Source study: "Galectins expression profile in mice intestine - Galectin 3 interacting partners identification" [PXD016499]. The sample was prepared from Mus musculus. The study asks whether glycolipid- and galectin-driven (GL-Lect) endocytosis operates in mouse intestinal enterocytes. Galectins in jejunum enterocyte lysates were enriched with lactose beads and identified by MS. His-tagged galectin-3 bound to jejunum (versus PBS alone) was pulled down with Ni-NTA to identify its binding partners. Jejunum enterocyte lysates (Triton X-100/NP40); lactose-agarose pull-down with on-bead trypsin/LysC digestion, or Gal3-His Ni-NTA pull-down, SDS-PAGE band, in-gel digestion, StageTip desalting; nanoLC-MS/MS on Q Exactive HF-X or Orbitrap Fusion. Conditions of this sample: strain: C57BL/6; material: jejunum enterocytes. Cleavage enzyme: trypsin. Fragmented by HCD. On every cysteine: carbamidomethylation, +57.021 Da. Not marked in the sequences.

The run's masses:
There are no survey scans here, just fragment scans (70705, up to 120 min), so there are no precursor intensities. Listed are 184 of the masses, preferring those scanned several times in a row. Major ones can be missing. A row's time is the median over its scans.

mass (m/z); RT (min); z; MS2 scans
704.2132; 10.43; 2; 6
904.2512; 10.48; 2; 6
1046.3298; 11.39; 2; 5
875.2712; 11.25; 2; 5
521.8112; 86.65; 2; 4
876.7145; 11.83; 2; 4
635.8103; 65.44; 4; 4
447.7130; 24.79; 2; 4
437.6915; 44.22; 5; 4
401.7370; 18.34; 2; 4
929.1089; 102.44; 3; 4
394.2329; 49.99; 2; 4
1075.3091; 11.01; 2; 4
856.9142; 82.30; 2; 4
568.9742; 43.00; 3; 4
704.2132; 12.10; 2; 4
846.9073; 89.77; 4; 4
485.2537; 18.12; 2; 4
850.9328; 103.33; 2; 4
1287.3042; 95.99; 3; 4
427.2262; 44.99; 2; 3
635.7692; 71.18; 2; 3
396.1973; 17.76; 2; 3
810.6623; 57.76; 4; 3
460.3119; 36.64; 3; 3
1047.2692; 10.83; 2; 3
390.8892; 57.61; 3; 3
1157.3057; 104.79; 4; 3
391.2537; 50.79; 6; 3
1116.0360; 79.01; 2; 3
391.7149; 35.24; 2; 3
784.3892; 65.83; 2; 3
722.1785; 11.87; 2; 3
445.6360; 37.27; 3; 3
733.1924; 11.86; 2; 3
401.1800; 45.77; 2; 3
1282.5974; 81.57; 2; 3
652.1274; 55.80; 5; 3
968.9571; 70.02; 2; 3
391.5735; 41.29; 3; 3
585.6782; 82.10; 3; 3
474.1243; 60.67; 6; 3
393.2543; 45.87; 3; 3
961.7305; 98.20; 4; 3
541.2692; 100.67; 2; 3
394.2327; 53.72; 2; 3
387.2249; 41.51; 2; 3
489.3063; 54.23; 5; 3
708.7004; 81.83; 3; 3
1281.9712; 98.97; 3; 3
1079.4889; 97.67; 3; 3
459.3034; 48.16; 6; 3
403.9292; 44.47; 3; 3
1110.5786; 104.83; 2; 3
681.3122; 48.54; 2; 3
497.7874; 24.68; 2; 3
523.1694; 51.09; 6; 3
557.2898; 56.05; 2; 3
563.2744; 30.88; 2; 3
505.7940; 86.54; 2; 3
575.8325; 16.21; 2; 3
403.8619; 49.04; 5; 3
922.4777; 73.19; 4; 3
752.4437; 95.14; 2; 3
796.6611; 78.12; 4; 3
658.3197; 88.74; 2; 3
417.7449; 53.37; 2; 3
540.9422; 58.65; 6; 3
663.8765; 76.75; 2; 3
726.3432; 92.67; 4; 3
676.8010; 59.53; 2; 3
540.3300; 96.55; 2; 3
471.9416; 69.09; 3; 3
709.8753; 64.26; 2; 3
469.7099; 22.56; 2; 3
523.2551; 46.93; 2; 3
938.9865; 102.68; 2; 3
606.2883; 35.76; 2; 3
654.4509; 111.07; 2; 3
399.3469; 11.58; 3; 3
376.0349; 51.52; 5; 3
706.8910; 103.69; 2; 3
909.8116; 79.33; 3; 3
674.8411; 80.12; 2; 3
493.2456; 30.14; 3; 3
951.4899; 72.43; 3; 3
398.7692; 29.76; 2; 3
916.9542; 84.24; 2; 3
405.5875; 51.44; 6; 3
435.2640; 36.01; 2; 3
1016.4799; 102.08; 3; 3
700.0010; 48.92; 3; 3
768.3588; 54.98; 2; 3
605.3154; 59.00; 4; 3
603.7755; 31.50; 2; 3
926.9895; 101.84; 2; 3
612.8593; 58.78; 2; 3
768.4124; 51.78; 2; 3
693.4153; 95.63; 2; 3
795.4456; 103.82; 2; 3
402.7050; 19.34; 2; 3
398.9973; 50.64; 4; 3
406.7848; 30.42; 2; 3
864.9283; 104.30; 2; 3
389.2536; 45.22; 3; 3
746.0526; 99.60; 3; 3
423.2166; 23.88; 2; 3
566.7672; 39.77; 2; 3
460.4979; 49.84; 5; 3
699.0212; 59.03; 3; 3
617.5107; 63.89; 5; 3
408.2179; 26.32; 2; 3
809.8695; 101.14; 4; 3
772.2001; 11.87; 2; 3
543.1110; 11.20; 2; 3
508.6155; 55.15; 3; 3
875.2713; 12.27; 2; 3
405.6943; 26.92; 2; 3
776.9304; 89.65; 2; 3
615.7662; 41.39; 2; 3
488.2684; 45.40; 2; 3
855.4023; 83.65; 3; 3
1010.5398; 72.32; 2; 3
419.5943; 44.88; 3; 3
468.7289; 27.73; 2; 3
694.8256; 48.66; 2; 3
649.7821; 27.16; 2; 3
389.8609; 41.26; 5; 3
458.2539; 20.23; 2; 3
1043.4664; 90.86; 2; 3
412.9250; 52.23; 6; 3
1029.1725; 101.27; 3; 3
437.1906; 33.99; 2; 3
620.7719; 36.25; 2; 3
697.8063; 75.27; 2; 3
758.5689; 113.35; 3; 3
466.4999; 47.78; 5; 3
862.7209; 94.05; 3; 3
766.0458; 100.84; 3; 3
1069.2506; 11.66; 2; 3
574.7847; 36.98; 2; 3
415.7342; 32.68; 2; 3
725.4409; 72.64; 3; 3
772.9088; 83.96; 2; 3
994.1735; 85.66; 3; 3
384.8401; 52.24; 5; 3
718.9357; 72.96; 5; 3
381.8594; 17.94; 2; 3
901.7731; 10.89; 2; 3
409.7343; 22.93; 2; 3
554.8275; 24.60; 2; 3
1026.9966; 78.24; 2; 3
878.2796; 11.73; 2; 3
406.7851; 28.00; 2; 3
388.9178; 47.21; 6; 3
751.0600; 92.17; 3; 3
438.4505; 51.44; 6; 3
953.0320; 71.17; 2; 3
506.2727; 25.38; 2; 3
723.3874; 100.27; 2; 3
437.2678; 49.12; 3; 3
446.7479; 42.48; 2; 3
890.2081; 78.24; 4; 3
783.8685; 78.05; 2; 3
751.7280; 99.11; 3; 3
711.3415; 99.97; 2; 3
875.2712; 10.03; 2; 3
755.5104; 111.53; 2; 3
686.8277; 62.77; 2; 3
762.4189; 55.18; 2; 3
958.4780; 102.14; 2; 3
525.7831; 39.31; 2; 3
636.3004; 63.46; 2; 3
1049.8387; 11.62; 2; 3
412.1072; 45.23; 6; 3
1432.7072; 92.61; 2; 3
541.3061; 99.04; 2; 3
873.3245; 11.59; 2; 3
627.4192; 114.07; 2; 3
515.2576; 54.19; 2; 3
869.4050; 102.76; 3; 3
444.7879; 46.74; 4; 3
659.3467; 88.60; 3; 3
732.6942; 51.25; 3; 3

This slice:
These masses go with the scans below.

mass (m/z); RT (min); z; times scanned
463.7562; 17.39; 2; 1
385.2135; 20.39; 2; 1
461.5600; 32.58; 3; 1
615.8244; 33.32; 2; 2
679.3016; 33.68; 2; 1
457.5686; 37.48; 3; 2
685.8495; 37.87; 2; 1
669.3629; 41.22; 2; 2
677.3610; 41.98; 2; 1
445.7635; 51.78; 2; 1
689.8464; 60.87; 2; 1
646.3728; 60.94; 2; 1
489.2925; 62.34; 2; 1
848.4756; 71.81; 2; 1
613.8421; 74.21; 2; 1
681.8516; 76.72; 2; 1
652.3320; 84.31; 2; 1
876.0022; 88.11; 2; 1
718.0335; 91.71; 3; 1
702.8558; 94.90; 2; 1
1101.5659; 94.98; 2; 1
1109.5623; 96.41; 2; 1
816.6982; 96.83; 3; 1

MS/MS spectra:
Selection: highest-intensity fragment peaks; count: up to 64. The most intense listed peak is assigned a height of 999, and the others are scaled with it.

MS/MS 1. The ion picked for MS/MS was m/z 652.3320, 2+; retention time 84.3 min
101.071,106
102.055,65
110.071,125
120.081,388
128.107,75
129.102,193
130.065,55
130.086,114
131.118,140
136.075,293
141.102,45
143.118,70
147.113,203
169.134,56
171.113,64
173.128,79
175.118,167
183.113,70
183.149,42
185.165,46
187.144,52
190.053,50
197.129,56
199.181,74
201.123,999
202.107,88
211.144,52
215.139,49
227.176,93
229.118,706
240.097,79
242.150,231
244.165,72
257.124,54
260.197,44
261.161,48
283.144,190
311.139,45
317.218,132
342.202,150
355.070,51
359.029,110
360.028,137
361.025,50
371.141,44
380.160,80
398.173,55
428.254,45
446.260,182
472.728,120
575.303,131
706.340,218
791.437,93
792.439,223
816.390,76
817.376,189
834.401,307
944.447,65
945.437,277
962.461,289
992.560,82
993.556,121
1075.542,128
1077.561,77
Peak assignments:
Imm-Q: 101.071
Imm-E: 102.055
y1-H2O+: 129.102
y1-NH3+: 130.086
GL-CO internal: 143.118
y1+: 147.113
GL internal: 171.113
LL-CO internal: 199.181
a2+: 201.123
LL internal: 227.176
b2+: 229.118
LQ internal: 242.150
QQ internal: 257.124
y2+: 260.197
y3+: 317.218
b3+: 342.202
y4-H2O+: 428.254
y4+: 446.260
y8-H2O++: 472.728
y5+: 575.303
y6+: 706.340
y7-H2O+: 816.390
y7-NH3+: 817.376
y7+: 834.401
y8-H2O+: 944.447
y8-NH3+: 945.437
y8+: 962.461
y9+: 1075.542
Candidate: DLLQQMEEGLK, 99%

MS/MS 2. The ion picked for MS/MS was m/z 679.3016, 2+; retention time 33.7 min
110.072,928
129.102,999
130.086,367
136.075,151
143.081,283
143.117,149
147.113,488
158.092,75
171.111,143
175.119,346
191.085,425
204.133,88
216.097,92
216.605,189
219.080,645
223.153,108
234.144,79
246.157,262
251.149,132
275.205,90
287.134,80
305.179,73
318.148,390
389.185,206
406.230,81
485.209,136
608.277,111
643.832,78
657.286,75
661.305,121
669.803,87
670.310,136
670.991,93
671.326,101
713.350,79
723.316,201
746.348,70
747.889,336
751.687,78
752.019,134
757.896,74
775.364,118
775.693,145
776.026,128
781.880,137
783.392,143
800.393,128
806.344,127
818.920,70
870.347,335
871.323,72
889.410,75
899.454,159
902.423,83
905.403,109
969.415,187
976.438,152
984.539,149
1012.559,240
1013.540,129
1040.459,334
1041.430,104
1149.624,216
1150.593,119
Peak assignments:
y1-H2O+: 129.102
y1-NH3+: 130.086
y1+: 147.113
a2+: 191.085
y2+: 204.133
b2+: 219.080
y3+: 305.179
b3+: 318.148
b4+: 389.185
y4+: 406.230
y9++: 485.209
y6+: 608.277
y7+: 723.316
y8+: 870.347
y9+: 969.415
y10+: 1040.459
Candidate: SMVAVM[+15.9949]DSDTTGK, 99%

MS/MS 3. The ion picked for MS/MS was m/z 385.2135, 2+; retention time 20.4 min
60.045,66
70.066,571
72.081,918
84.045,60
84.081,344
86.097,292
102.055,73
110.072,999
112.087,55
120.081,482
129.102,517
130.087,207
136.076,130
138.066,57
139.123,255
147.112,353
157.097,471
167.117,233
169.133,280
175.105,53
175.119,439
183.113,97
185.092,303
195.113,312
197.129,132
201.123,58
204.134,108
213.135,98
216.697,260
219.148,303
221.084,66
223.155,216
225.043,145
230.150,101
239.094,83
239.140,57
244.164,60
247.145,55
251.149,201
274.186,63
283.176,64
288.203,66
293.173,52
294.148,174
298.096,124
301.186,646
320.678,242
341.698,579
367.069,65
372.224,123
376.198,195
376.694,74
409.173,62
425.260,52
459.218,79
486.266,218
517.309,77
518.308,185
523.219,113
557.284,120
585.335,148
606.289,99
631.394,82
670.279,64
Peak assignments:
a1+: 60.045
Imm-P: 70.066
Imm-V: 72.081
Imm-K-NH3: 84.081
y1-H2O+: 129.102
y1-NH3+: 130.087
y1+: 147.112
a2+: 157.097
b2+: 185.092
y2+: 204.134
y3-H2O+: 283.176
y6++: 293.173
y3+: 301.186
y7++: 341.698
y4+: 372.224
y5+: 486.266
y6+: 585.335
b7-NH3+: 606.289
Candidate: SPVNAPGK, 99%

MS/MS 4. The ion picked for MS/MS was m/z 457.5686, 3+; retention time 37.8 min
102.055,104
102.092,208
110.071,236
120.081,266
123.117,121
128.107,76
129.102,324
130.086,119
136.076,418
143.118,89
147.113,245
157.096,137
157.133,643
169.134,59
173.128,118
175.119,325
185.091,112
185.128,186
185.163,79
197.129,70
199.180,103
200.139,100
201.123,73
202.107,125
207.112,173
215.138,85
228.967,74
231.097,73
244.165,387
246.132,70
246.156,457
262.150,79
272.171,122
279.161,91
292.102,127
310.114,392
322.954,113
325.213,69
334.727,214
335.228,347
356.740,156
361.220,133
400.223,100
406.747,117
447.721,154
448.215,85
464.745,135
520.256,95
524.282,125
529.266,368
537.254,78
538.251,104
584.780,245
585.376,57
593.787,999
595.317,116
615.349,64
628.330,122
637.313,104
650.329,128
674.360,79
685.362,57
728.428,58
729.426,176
Peak assignments:
Imm-E: 102.055
a2+: 157.133
y1+: 175.119
b2+: 185.128
y2+: 272.171
y4++: 279.161
y6++: 400.223
y7++: 464.745
y8-H2O++: 520.256
y8++: 529.266
y9-H2O++: 584.780
y9++: 593.787
y10++: 650.329
Candidate: ALEEELEERPR, 99%
Apparently also in the isolation window: LYRPGSVAYVSR (3+, m/z 456.59): y2+ 262.150, y3+ 361.220, y4+ 524.282, y5+ 595.317, b6+ 674.360

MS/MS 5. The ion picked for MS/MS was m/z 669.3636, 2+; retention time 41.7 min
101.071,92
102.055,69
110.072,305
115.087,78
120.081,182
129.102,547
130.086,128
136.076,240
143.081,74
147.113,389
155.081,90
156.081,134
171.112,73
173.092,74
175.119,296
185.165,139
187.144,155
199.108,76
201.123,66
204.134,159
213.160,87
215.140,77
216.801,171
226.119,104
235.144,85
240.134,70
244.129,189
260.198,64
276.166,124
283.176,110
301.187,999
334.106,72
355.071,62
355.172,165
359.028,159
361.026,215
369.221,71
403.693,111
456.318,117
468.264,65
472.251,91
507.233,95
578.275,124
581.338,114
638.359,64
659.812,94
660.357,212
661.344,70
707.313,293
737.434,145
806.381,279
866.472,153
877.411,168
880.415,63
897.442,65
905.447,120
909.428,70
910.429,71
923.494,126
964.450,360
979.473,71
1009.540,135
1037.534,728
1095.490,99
Peak assignments:
Imm-E: 102.055
y1-H2O+: 129.102
y1-NH3+: 130.086
y1+: 147.113
y2+: 204.134
y3-H2O+: 283.176
y3+: 301.187
b3+: 355.172
b7++: 369.221
y5+: 472.251
b5+: 581.338
b6+: 638.359
prec-H2O++: 660.357
b7+: 737.434
b8+: 866.472
b9+: 923.494
a10+: 1009.540
b10+: 1037.534
Candidate: [+26.0157]-RGDIIGVEGNPGK, 60%

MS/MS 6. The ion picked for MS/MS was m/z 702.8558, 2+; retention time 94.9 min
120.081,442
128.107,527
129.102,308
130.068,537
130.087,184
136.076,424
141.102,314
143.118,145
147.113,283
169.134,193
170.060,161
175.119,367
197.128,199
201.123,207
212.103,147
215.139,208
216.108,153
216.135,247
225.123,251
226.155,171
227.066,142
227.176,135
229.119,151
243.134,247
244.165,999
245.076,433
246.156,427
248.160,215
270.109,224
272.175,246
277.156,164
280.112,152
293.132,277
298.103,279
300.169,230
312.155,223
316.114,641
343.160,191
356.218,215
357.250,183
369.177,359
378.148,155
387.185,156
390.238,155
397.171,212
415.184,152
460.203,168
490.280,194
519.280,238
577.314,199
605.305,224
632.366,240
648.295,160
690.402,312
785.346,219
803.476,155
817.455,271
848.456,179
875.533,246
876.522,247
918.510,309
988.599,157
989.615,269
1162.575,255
Peak assignments:
a1+: 128.107
y1+: 175.119
a2+: 215.139
b2-H2O+: 225.123
b2+: 243.134
y2+: 246.156
y4+: 490.280
y5+: 605.305
y7+: 817.455
y8+: 918.510
y10+: 1162.575
Candidate: [+42.0106]-LSDETLVDIMAR, 85%

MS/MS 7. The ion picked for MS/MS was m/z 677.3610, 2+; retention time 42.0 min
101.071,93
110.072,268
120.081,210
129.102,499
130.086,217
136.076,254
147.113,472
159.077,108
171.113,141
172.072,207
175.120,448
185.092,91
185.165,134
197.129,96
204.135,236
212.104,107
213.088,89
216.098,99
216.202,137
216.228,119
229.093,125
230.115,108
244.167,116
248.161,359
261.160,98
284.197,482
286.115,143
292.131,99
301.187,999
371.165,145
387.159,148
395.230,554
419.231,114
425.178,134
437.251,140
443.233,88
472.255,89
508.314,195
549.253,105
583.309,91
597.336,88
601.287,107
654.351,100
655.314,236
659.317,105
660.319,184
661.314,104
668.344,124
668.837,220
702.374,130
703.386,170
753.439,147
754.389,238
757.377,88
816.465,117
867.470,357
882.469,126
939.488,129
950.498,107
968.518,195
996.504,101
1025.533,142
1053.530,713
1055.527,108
Peak assignments:
y1-H2O+: 129.102
y1-NH3+: 130.086
y1+: 147.113
y2+: 204.135
IIG internal: 284.197
y3+: 301.187
b3+: 371.165
y5+: 472.255
b5+: 597.336
y6+: 601.287
b6+: 654.351
prec-H2O++: 668.344
prec-NH3++: 668.837
b7+: 753.439
y8+: 757.377
b8+: 882.469
b9+: 939.488
a10+: 1025.533
b10+: 1053.530
Candidate: [+42.0106]-RGDIIGVEGNPGK, 60%

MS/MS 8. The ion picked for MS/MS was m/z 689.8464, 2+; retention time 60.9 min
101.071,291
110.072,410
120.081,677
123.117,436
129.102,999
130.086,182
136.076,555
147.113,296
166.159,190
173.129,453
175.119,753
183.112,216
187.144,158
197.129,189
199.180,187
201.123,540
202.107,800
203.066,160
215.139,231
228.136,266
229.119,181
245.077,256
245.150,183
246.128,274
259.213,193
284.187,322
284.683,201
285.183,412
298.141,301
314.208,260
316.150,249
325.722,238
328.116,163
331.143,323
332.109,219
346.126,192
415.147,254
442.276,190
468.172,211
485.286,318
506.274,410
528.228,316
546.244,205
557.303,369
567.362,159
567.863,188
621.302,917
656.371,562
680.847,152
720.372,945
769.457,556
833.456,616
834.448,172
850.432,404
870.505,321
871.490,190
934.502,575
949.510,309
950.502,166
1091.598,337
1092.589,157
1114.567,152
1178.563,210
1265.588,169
Peak assignments:
a2+: 173.129
y1+: 175.119
b2-H2O+: 183.112
b2+: 201.123
b3-H2O+: 298.141
TLV internal: 314.208
b3+: 316.150
DET-H2O internal: 328.116
SDE internal: 332.109
DET internal: 346.126
y4-CH4SO+: 442.276
y4+: 506.274
b5-H2O+: 528.228
b5+: 546.244
y5-CH4SO+: 557.303
y5+: 621.302
y6-CH4SO+: 656.371
prec-H2O++: 680.847
y6+: 720.372
y7-CH4SO+: 769.457
y7+: 833.456
y8-CH4SO+: 870.505
y8+: 934.502
y10-CH4SO+: 1114.567
y10+: 1178.563
Candidate: LSDETLVDIM[+15.9949]AR, 99%

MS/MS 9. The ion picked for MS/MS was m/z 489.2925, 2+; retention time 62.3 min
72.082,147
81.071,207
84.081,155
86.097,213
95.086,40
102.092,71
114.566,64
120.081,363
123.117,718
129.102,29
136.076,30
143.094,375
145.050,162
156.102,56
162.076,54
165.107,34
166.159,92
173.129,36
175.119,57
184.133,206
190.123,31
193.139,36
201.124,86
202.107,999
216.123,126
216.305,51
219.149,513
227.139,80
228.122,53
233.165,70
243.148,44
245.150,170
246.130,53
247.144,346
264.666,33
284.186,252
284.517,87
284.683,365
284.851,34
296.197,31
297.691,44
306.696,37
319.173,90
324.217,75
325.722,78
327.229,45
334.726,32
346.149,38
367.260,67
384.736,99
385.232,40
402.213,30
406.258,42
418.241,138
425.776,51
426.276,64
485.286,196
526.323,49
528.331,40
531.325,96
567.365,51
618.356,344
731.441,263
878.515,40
Peak assignments:
Imm-V: 72.082
Imm-L/I: 86.097
Imm-F: 120.081
y1+: 175.119
a2+: 219.149
b2+: 247.144
y3+: 319.173
y4+: 418.241
y5+: 531.325
y6+: 618.356
y7+: 731.441
y8+: 878.515
Candidate: VFISLVGSR, 99%

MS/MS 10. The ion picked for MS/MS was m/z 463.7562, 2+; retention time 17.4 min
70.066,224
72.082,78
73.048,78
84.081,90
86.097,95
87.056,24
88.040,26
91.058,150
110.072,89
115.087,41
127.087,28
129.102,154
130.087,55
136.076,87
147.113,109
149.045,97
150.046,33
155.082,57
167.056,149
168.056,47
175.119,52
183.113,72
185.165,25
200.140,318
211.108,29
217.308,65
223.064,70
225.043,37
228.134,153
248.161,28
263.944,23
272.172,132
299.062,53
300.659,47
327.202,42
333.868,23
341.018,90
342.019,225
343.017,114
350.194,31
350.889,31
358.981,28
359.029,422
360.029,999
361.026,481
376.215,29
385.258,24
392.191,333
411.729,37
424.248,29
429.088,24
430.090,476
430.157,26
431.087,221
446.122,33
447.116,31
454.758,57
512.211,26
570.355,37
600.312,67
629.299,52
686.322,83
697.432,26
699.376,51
Peak assignments:
Imm-V: 72.082
Imm-K-NH3: 84.081
Imm-L/I: 86.097
a1+: 87.056
Imm-H: 110.072
y1-H2O+: 129.102
y1-NH3+: 130.087
y1+: 147.113
a2+: 200.140
b2-NH3+: 211.108
b2+: 228.134
y2+: 248.161
y6++: 300.659
b3+: 327.202
y7++: 350.194
y4+: 376.215
prec-H2O++: 454.758
y6+: 600.312
y7+: 699.376
Candidate: NLVHSGATK, 98%

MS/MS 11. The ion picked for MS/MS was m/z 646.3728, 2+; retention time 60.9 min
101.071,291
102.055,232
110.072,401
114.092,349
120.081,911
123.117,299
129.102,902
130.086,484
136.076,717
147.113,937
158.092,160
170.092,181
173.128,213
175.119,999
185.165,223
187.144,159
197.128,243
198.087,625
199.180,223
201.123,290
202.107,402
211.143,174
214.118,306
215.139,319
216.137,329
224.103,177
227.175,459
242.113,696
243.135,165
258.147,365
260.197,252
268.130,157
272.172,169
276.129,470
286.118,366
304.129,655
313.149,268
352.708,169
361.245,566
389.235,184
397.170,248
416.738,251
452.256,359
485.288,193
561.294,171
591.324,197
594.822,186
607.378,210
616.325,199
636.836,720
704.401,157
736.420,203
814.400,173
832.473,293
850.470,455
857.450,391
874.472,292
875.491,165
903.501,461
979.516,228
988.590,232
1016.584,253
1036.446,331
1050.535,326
Peak assignments:
Imm-Q: 101.071
Imm-E: 102.055
Imm-F: 120.081
y1-H2O+: 129.102
y1-NH3+: 130.086
y1+: 147.113
y2-H2O+: 258.147
b6++: 352.708
y3+: 389.235
b7++: 416.738
b8++: 452.256
b5+: 591.324
b6+: 704.401
b7+: 832.473
b8+: 903.501
a9+: 988.590
b9+: 1016.584
Candidate: RFSSLLQALEK, 99%

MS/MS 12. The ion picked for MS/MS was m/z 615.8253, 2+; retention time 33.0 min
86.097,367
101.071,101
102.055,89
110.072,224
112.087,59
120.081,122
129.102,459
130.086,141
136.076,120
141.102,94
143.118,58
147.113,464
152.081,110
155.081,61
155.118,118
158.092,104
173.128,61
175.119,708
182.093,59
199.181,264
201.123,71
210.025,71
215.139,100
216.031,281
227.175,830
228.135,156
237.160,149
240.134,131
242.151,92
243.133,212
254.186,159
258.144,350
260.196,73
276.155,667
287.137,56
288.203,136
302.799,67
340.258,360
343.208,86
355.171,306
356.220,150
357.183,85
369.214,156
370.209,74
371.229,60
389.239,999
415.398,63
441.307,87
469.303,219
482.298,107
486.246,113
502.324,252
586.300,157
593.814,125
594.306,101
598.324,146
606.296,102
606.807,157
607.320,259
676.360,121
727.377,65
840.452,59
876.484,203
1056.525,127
Peak assignments:
Imm-L/I: 86.097
Imm-E: 102.055
Imm-R-NH3: 112.087
y1-NH3+: 158.092
y1+: 175.119
y2-NH3+: 287.137
b3+: 355.171
prec-NH3++: 607.320
y6+: 676.360
b7+: 727.377
b8+: 840.452
y8+: 876.484
b10+: 1056.525
Candidate: [+26.0157]-RGDTVATLSER, 65%

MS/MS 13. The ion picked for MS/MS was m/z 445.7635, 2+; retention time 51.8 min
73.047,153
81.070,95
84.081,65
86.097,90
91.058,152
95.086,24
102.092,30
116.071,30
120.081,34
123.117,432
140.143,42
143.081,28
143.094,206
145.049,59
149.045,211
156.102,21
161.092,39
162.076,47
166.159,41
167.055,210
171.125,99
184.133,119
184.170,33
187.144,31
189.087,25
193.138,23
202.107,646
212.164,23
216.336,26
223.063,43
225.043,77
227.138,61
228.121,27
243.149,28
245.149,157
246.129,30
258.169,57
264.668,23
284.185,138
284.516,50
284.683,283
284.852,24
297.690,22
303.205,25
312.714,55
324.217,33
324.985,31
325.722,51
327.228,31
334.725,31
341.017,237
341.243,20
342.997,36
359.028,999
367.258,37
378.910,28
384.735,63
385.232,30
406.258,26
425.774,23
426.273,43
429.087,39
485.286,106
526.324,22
Peak assignments:
Imm-K-NH3: 84.081
Imm-L/I: 86.097
a2+: 161.092
b2+: 189.087
Candidate: STLELSLK, 60%

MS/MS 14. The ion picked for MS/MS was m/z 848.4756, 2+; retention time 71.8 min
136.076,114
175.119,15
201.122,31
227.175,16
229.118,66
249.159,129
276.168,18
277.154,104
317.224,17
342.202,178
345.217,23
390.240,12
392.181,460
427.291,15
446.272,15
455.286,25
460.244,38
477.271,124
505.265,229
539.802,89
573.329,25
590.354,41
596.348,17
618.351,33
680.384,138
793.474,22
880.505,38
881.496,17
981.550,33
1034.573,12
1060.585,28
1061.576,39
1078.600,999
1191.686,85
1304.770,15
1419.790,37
Peak assignments:
Imm-Y: 136.076
y1+: 175.119
SL internal: 201.122
LL internal: 227.175
ID internal: 229.118
a2+: 249.159
y2+: 276.168
b2+: 277.154
IDL internal: 342.202
b3+: 392.181
y4+: 446.272
IDLL internal: 455.286
a4+: 477.271
b4+: 505.265
y10++: 539.802
a5+: 590.354
y11++: 596.348
b5+: 618.351
y6+: 680.384
y7+: 793.474
y8+: 880.505
y9+: 981.550
y10-H2O+: 1060.585
y10-NH3+: 1061.576
y10+: 1078.600
y11+: 1191.686
y12+: 1304.770
y13+: 1419.790
Candidate: YIDLLPTSLPHAVTR, 99%

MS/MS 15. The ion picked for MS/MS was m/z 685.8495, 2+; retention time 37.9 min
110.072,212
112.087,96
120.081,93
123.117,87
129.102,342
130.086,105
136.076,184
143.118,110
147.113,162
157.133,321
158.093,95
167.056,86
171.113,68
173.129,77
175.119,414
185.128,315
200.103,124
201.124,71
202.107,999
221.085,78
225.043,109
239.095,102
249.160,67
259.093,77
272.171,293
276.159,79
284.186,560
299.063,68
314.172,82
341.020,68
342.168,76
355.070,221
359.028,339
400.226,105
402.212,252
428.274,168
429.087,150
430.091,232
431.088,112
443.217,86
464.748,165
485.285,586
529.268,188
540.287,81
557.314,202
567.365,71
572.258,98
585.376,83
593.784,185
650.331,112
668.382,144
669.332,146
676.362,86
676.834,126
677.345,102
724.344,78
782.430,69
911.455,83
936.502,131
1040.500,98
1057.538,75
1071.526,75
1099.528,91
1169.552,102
Same neutral mass as scan 4, at another charge and at about the same time. Recurring here: that scan's b2+, y1+, y2+, y6++, y7++, y8++, y9++ and y10++.
Peak assignments:
Imm-R-NH3: 112.087
a2+: 157.133
y1-NH3+: 158.093
y1+: 175.119
b2+: 185.128
y2+: 272.171
b3+: 314.172
y6++: 400.226
y3+: 428.274
b4+: 443.217
y7++: 464.748
y8++: 529.268
y4-NH3+: 540.287
y4+: 557.314
b5+: 572.258
y9++: 593.784
y10++: 650.331
y5-NH3+: 669.332
prec-NH3++: 677.345
y7-NH3+: 911.455
y8-NH3+: 1040.500
y8+: 1057.538
b9+: 1099.528
y9-NH3+: 1169.552
Candidate: ALEEELEERPR, 99%

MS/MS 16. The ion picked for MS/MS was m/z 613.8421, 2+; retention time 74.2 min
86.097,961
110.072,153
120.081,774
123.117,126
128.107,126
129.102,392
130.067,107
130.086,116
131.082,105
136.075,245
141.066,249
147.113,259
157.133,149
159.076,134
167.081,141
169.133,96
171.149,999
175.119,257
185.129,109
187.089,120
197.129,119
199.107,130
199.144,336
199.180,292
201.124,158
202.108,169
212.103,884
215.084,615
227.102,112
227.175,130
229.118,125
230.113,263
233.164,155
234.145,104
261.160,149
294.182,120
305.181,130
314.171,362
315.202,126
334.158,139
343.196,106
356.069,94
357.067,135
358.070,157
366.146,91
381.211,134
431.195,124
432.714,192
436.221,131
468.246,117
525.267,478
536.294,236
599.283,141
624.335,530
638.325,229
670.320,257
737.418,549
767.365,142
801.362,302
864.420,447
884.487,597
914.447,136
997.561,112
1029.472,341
Peak assignments:
Imm-L/I: 86.097
Imm-F: 120.081
y1-H2O+: 129.102
y1-NH3+: 130.086
a2+: 131.082
b2-H2O+: 141.066
y1+: 147.113
AL-CO internal: 157.133
b2+: 159.076
AL internal: 185.129
b3-H2O+: 212.103
b3+: 230.113
LF-CO internal: 233.164
LF internal: 261.160
y2+: 294.182
a4+: 315.202
b4+: 343.196
y3+: 381.211
y4+: 468.246
y5+: 525.267
y6+: 624.335
y7+: 737.418
y8+: 884.487
y9+: 997.561
Candidate: GTALFLVGSSFK, 99%

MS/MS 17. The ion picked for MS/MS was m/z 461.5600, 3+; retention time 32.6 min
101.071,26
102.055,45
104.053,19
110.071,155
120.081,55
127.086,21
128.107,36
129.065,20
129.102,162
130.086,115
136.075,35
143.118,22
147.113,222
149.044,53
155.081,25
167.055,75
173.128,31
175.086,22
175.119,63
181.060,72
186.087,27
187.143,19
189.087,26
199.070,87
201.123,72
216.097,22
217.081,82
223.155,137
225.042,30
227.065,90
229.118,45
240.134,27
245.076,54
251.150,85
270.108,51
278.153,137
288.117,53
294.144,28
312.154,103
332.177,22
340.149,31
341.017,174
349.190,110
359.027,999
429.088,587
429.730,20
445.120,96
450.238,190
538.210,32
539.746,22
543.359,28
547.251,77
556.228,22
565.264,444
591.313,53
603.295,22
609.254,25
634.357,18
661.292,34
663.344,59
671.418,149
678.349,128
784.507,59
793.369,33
Peak assignments:
Imm-Q: 101.071
Imm-M: 104.053
y1-H2O+: 129.102
y1-NH3+: 130.086
y1+: 147.113
a2+: 173.128
b2+: 201.123
y9-NH3++: 539.746
y5+: 634.357
Candidate: LSSQM[+15.9949]ADDMLKK, 80%; alternatively LSSQMADDM[+15.9949]LKK, 5%
These differ only in where the modification sits.

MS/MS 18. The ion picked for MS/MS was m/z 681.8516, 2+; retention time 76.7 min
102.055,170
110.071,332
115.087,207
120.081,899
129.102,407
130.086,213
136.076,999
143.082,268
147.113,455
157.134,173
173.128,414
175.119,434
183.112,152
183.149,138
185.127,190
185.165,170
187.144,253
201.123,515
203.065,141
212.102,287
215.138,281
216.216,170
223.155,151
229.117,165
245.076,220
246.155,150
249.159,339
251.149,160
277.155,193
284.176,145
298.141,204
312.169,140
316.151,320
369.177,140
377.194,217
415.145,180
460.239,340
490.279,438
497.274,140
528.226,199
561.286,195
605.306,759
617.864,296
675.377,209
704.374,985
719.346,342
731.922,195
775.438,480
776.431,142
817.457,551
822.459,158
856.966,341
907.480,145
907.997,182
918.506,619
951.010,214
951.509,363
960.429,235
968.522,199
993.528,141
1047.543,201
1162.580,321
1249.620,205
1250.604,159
Against scan 8, the neutral mass is about 15.99 Da lighter. Recurring here: that scan's b2+, b3+ and y1+. Moved by the same mass: that scan's y4+ to 490.279, y5+ to 605.306, y6+ to 704.374, y7+ to 817.457, y8+ to 918.506.
Peak assignments:
Imm-E: 102.055
a2+: 173.128
y1+: 175.119
b2-H2O+: 183.112
b2+: 201.123
y2+: 246.155
b3-H2O+: 298.141
b3+: 316.151
y3+: 377.194
y4+: 490.279
b5-H2O+: 528.226
y5+: 605.306
y6+: 704.374
y7+: 817.457
y8+: 918.506
y9+: 1047.543
y10+: 1162.580
Candidate: LSDETLVDIMAR, 99%

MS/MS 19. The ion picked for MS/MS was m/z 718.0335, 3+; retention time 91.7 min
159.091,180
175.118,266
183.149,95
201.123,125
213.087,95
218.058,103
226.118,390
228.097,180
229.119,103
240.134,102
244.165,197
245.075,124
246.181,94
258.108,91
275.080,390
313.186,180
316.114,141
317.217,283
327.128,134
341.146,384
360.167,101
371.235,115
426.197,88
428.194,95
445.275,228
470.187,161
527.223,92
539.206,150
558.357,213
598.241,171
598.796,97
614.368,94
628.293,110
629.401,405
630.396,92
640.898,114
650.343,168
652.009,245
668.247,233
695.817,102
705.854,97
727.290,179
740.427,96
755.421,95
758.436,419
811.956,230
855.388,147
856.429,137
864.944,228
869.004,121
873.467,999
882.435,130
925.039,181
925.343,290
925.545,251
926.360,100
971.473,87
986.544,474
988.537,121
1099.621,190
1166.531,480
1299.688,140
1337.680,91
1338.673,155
Peak assignments: none
Candidate: unidentified

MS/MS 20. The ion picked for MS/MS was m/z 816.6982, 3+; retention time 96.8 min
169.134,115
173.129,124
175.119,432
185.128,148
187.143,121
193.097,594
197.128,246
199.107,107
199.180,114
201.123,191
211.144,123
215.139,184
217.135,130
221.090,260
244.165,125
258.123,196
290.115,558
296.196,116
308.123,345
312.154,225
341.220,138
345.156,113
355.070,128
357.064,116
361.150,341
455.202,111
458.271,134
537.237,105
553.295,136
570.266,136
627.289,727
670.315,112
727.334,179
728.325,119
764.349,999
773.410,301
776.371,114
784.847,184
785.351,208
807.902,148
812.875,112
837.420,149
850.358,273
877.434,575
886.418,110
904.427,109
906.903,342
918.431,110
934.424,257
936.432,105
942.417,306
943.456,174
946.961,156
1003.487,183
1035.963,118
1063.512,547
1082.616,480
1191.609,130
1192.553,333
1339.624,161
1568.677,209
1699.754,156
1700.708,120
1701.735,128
Peak assignments:
y1+: 175.119
AL internal: 185.128
a2+: 193.097
b2+: 221.090
AW internal: 258.123
b3-H2O+: 290.115
b3+: 308.123
SAW internal: 345.156
b4-H2O+: 361.150
y4+: 570.266
y5+: 627.289
y10++: 670.315
y11++: 727.334
y6+: 764.349
y12++: 784.847
y12++ iso1: 785.351
y13++: 850.358
y7+: 877.434
y14++: 906.903
y15++: 942.417
y8+: 1063.512
y9+: 1192.553
y10+: 1339.624
y12+: 1568.677
y13+: 1699.754
Candidate: GYSAWALMDNFEWLHGYTMR, 99%

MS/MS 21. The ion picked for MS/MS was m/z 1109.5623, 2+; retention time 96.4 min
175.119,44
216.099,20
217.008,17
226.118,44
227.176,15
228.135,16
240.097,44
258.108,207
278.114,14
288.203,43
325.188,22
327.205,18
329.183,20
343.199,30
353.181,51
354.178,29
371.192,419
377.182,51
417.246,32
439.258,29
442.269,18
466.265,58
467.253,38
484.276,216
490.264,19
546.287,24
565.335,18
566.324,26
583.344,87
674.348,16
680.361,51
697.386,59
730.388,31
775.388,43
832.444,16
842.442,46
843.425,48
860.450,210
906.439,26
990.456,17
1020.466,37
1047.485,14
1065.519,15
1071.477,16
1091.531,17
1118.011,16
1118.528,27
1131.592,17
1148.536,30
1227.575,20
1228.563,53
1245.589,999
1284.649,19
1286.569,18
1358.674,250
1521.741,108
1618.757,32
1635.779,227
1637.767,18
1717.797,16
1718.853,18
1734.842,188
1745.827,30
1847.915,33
Peak assignments:
y1+: 175.119
PQ internal: 226.118
LI internal: 227.176
NL internal: 228.135
b2-H2O+: 240.097
b2+: 258.108
NY internal: 278.114
y2+: 288.203
IVN internal: 327.205
a3+: 343.199
b3-H2O+: 353.181
b3+: 371.192
VNY internal: 377.182
y3+: 417.246
b4-H2O+: 466.265
b4-NH3+: 467.253
b4+: 484.276
IVNY internal: 490.264
y4+: 546.287
b5-H2O+: 565.335
b5+: 583.344
y5+: 674.348
b6-NH3+: 680.361
b6+: 697.386
y6+: 775.388
b7-H2O+: 842.442
b7-NH3+: 843.425
b7+: 860.450
y7+: 906.439
y9+: 1148.536
y10-H2O+: 1227.575
y10-NH3+: 1228.563
y10+: 1245.589
y11+: 1358.674
y12+: 1521.741
y13-NH3+: 1618.757
y13+: 1635.779
y14+: 1734.842
y15+: 1847.915
Candidate: [+42.0106]-TNLIVNYLPQNMTQEELR, 60%

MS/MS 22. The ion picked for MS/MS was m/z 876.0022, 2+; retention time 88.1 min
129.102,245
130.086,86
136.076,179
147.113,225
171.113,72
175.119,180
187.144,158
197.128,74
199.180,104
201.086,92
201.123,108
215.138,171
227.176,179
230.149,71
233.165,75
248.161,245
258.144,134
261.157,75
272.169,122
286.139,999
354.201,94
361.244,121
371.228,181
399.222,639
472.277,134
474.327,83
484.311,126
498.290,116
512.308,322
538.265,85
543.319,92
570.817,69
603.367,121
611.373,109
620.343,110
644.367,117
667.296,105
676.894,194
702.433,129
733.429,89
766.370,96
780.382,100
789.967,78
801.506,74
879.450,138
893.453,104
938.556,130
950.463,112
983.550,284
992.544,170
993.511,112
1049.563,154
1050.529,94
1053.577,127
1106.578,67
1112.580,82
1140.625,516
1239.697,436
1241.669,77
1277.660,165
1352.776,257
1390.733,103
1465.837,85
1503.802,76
Peak assignments:
y1-H2O+: 129.102
y1-NH3+: 130.086
y1+: 147.113
LT-CO internal: 187.144
LT-H2O internal: 197.128
IL-CO internal: 199.180
LT internal: 215.138
IL internal: 227.176
y2-H2O+: 230.149
y2+: 248.161
a3+: 258.144
b3+: 286.139
y3+: 361.244
a4+: 371.228
b4+: 399.222
y4+: 474.327
a5+: 484.311
b5+: 512.308
y10++: 570.817
y5+: 603.367
b6+: 611.373
y11++: 620.343
y12++: 676.894
y6+: 702.433
y13++: 733.429
y14++: 789.967
y7+: 801.506
y8+: 938.556
b10+: 1049.563
y9+: 1053.577
y10+: 1140.625
y11+: 1239.697
b12+: 1277.660
y12+: 1352.776
b13+: 1390.733
y13+: 1465.837
Candidate: GDILLVSDHVVELLTK, 99%

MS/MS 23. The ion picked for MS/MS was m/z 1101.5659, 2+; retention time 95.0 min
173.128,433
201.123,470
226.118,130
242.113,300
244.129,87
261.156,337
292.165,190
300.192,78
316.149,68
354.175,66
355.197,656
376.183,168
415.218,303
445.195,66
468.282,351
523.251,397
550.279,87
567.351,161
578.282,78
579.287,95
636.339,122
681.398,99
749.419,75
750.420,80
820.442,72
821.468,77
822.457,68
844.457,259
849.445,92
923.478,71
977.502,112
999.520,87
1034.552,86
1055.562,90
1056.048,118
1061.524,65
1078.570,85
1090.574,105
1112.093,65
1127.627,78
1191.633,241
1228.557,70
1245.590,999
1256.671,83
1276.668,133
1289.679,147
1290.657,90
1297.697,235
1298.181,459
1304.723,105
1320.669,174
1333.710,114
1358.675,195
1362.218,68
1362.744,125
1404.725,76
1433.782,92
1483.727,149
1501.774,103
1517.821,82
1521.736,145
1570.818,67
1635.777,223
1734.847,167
Peak assignments:
b2+: 242.113
b3+: 355.197
b4+: 468.282
b5+: 567.351
b6+: 681.398
b7+: 844.457
y10-NH3+: 1228.557
y10+: 1245.590
y11+: 1358.675
y12+: 1521.736
y13+: 1635.777
y14+: 1734.847
Candidate: [+26.0157]-TNLIVNYLPQNMTQEELR, 40%

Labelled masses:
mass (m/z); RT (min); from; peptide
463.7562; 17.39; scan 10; NLVHSGATK
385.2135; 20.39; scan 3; SPVNAPGK
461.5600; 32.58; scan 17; LSSQM[+15.9949]ADDMLKK (site uncertain)
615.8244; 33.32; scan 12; [+26.0157]-RGDTVATLSER (uncertain)
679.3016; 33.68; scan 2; SMVAVM[+15.9949]DSDTTGK
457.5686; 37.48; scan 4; ALEEELEERPR
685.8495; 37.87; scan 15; ALEEELEERPR
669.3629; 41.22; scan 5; [+26.0157]-RGDIIGVEGNPGK (uncertain)
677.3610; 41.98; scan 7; [+42.0106]-RGDIIGVEGNPGK (uncertain)
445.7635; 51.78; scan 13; STLELSLK (uncertain)
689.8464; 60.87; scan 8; LSDETLVDIM[+15.9949]AR
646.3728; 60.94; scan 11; RFSSLLQALEK
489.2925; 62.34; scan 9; VFISLVGSR
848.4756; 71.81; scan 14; YIDLLPTSLPHAVTR
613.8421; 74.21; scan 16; GTALFLVGSSFK
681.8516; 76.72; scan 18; LSDETLVDIMAR
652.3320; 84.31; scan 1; DLLQQMEEGLK
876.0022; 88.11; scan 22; GDILLVSDHVVELLTK
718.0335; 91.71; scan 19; no label
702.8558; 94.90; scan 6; [+42.0106]-LSDETLVDIMAR
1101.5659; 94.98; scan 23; [+26.0157]-TNLIVNYLPQNMTQEELR (only a guess)
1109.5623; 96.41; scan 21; [+42.0106]-TNLIVNYLPQNMTQEELR (uncertain)
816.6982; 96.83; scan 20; GYSAWALMDNFEWLHGYTMR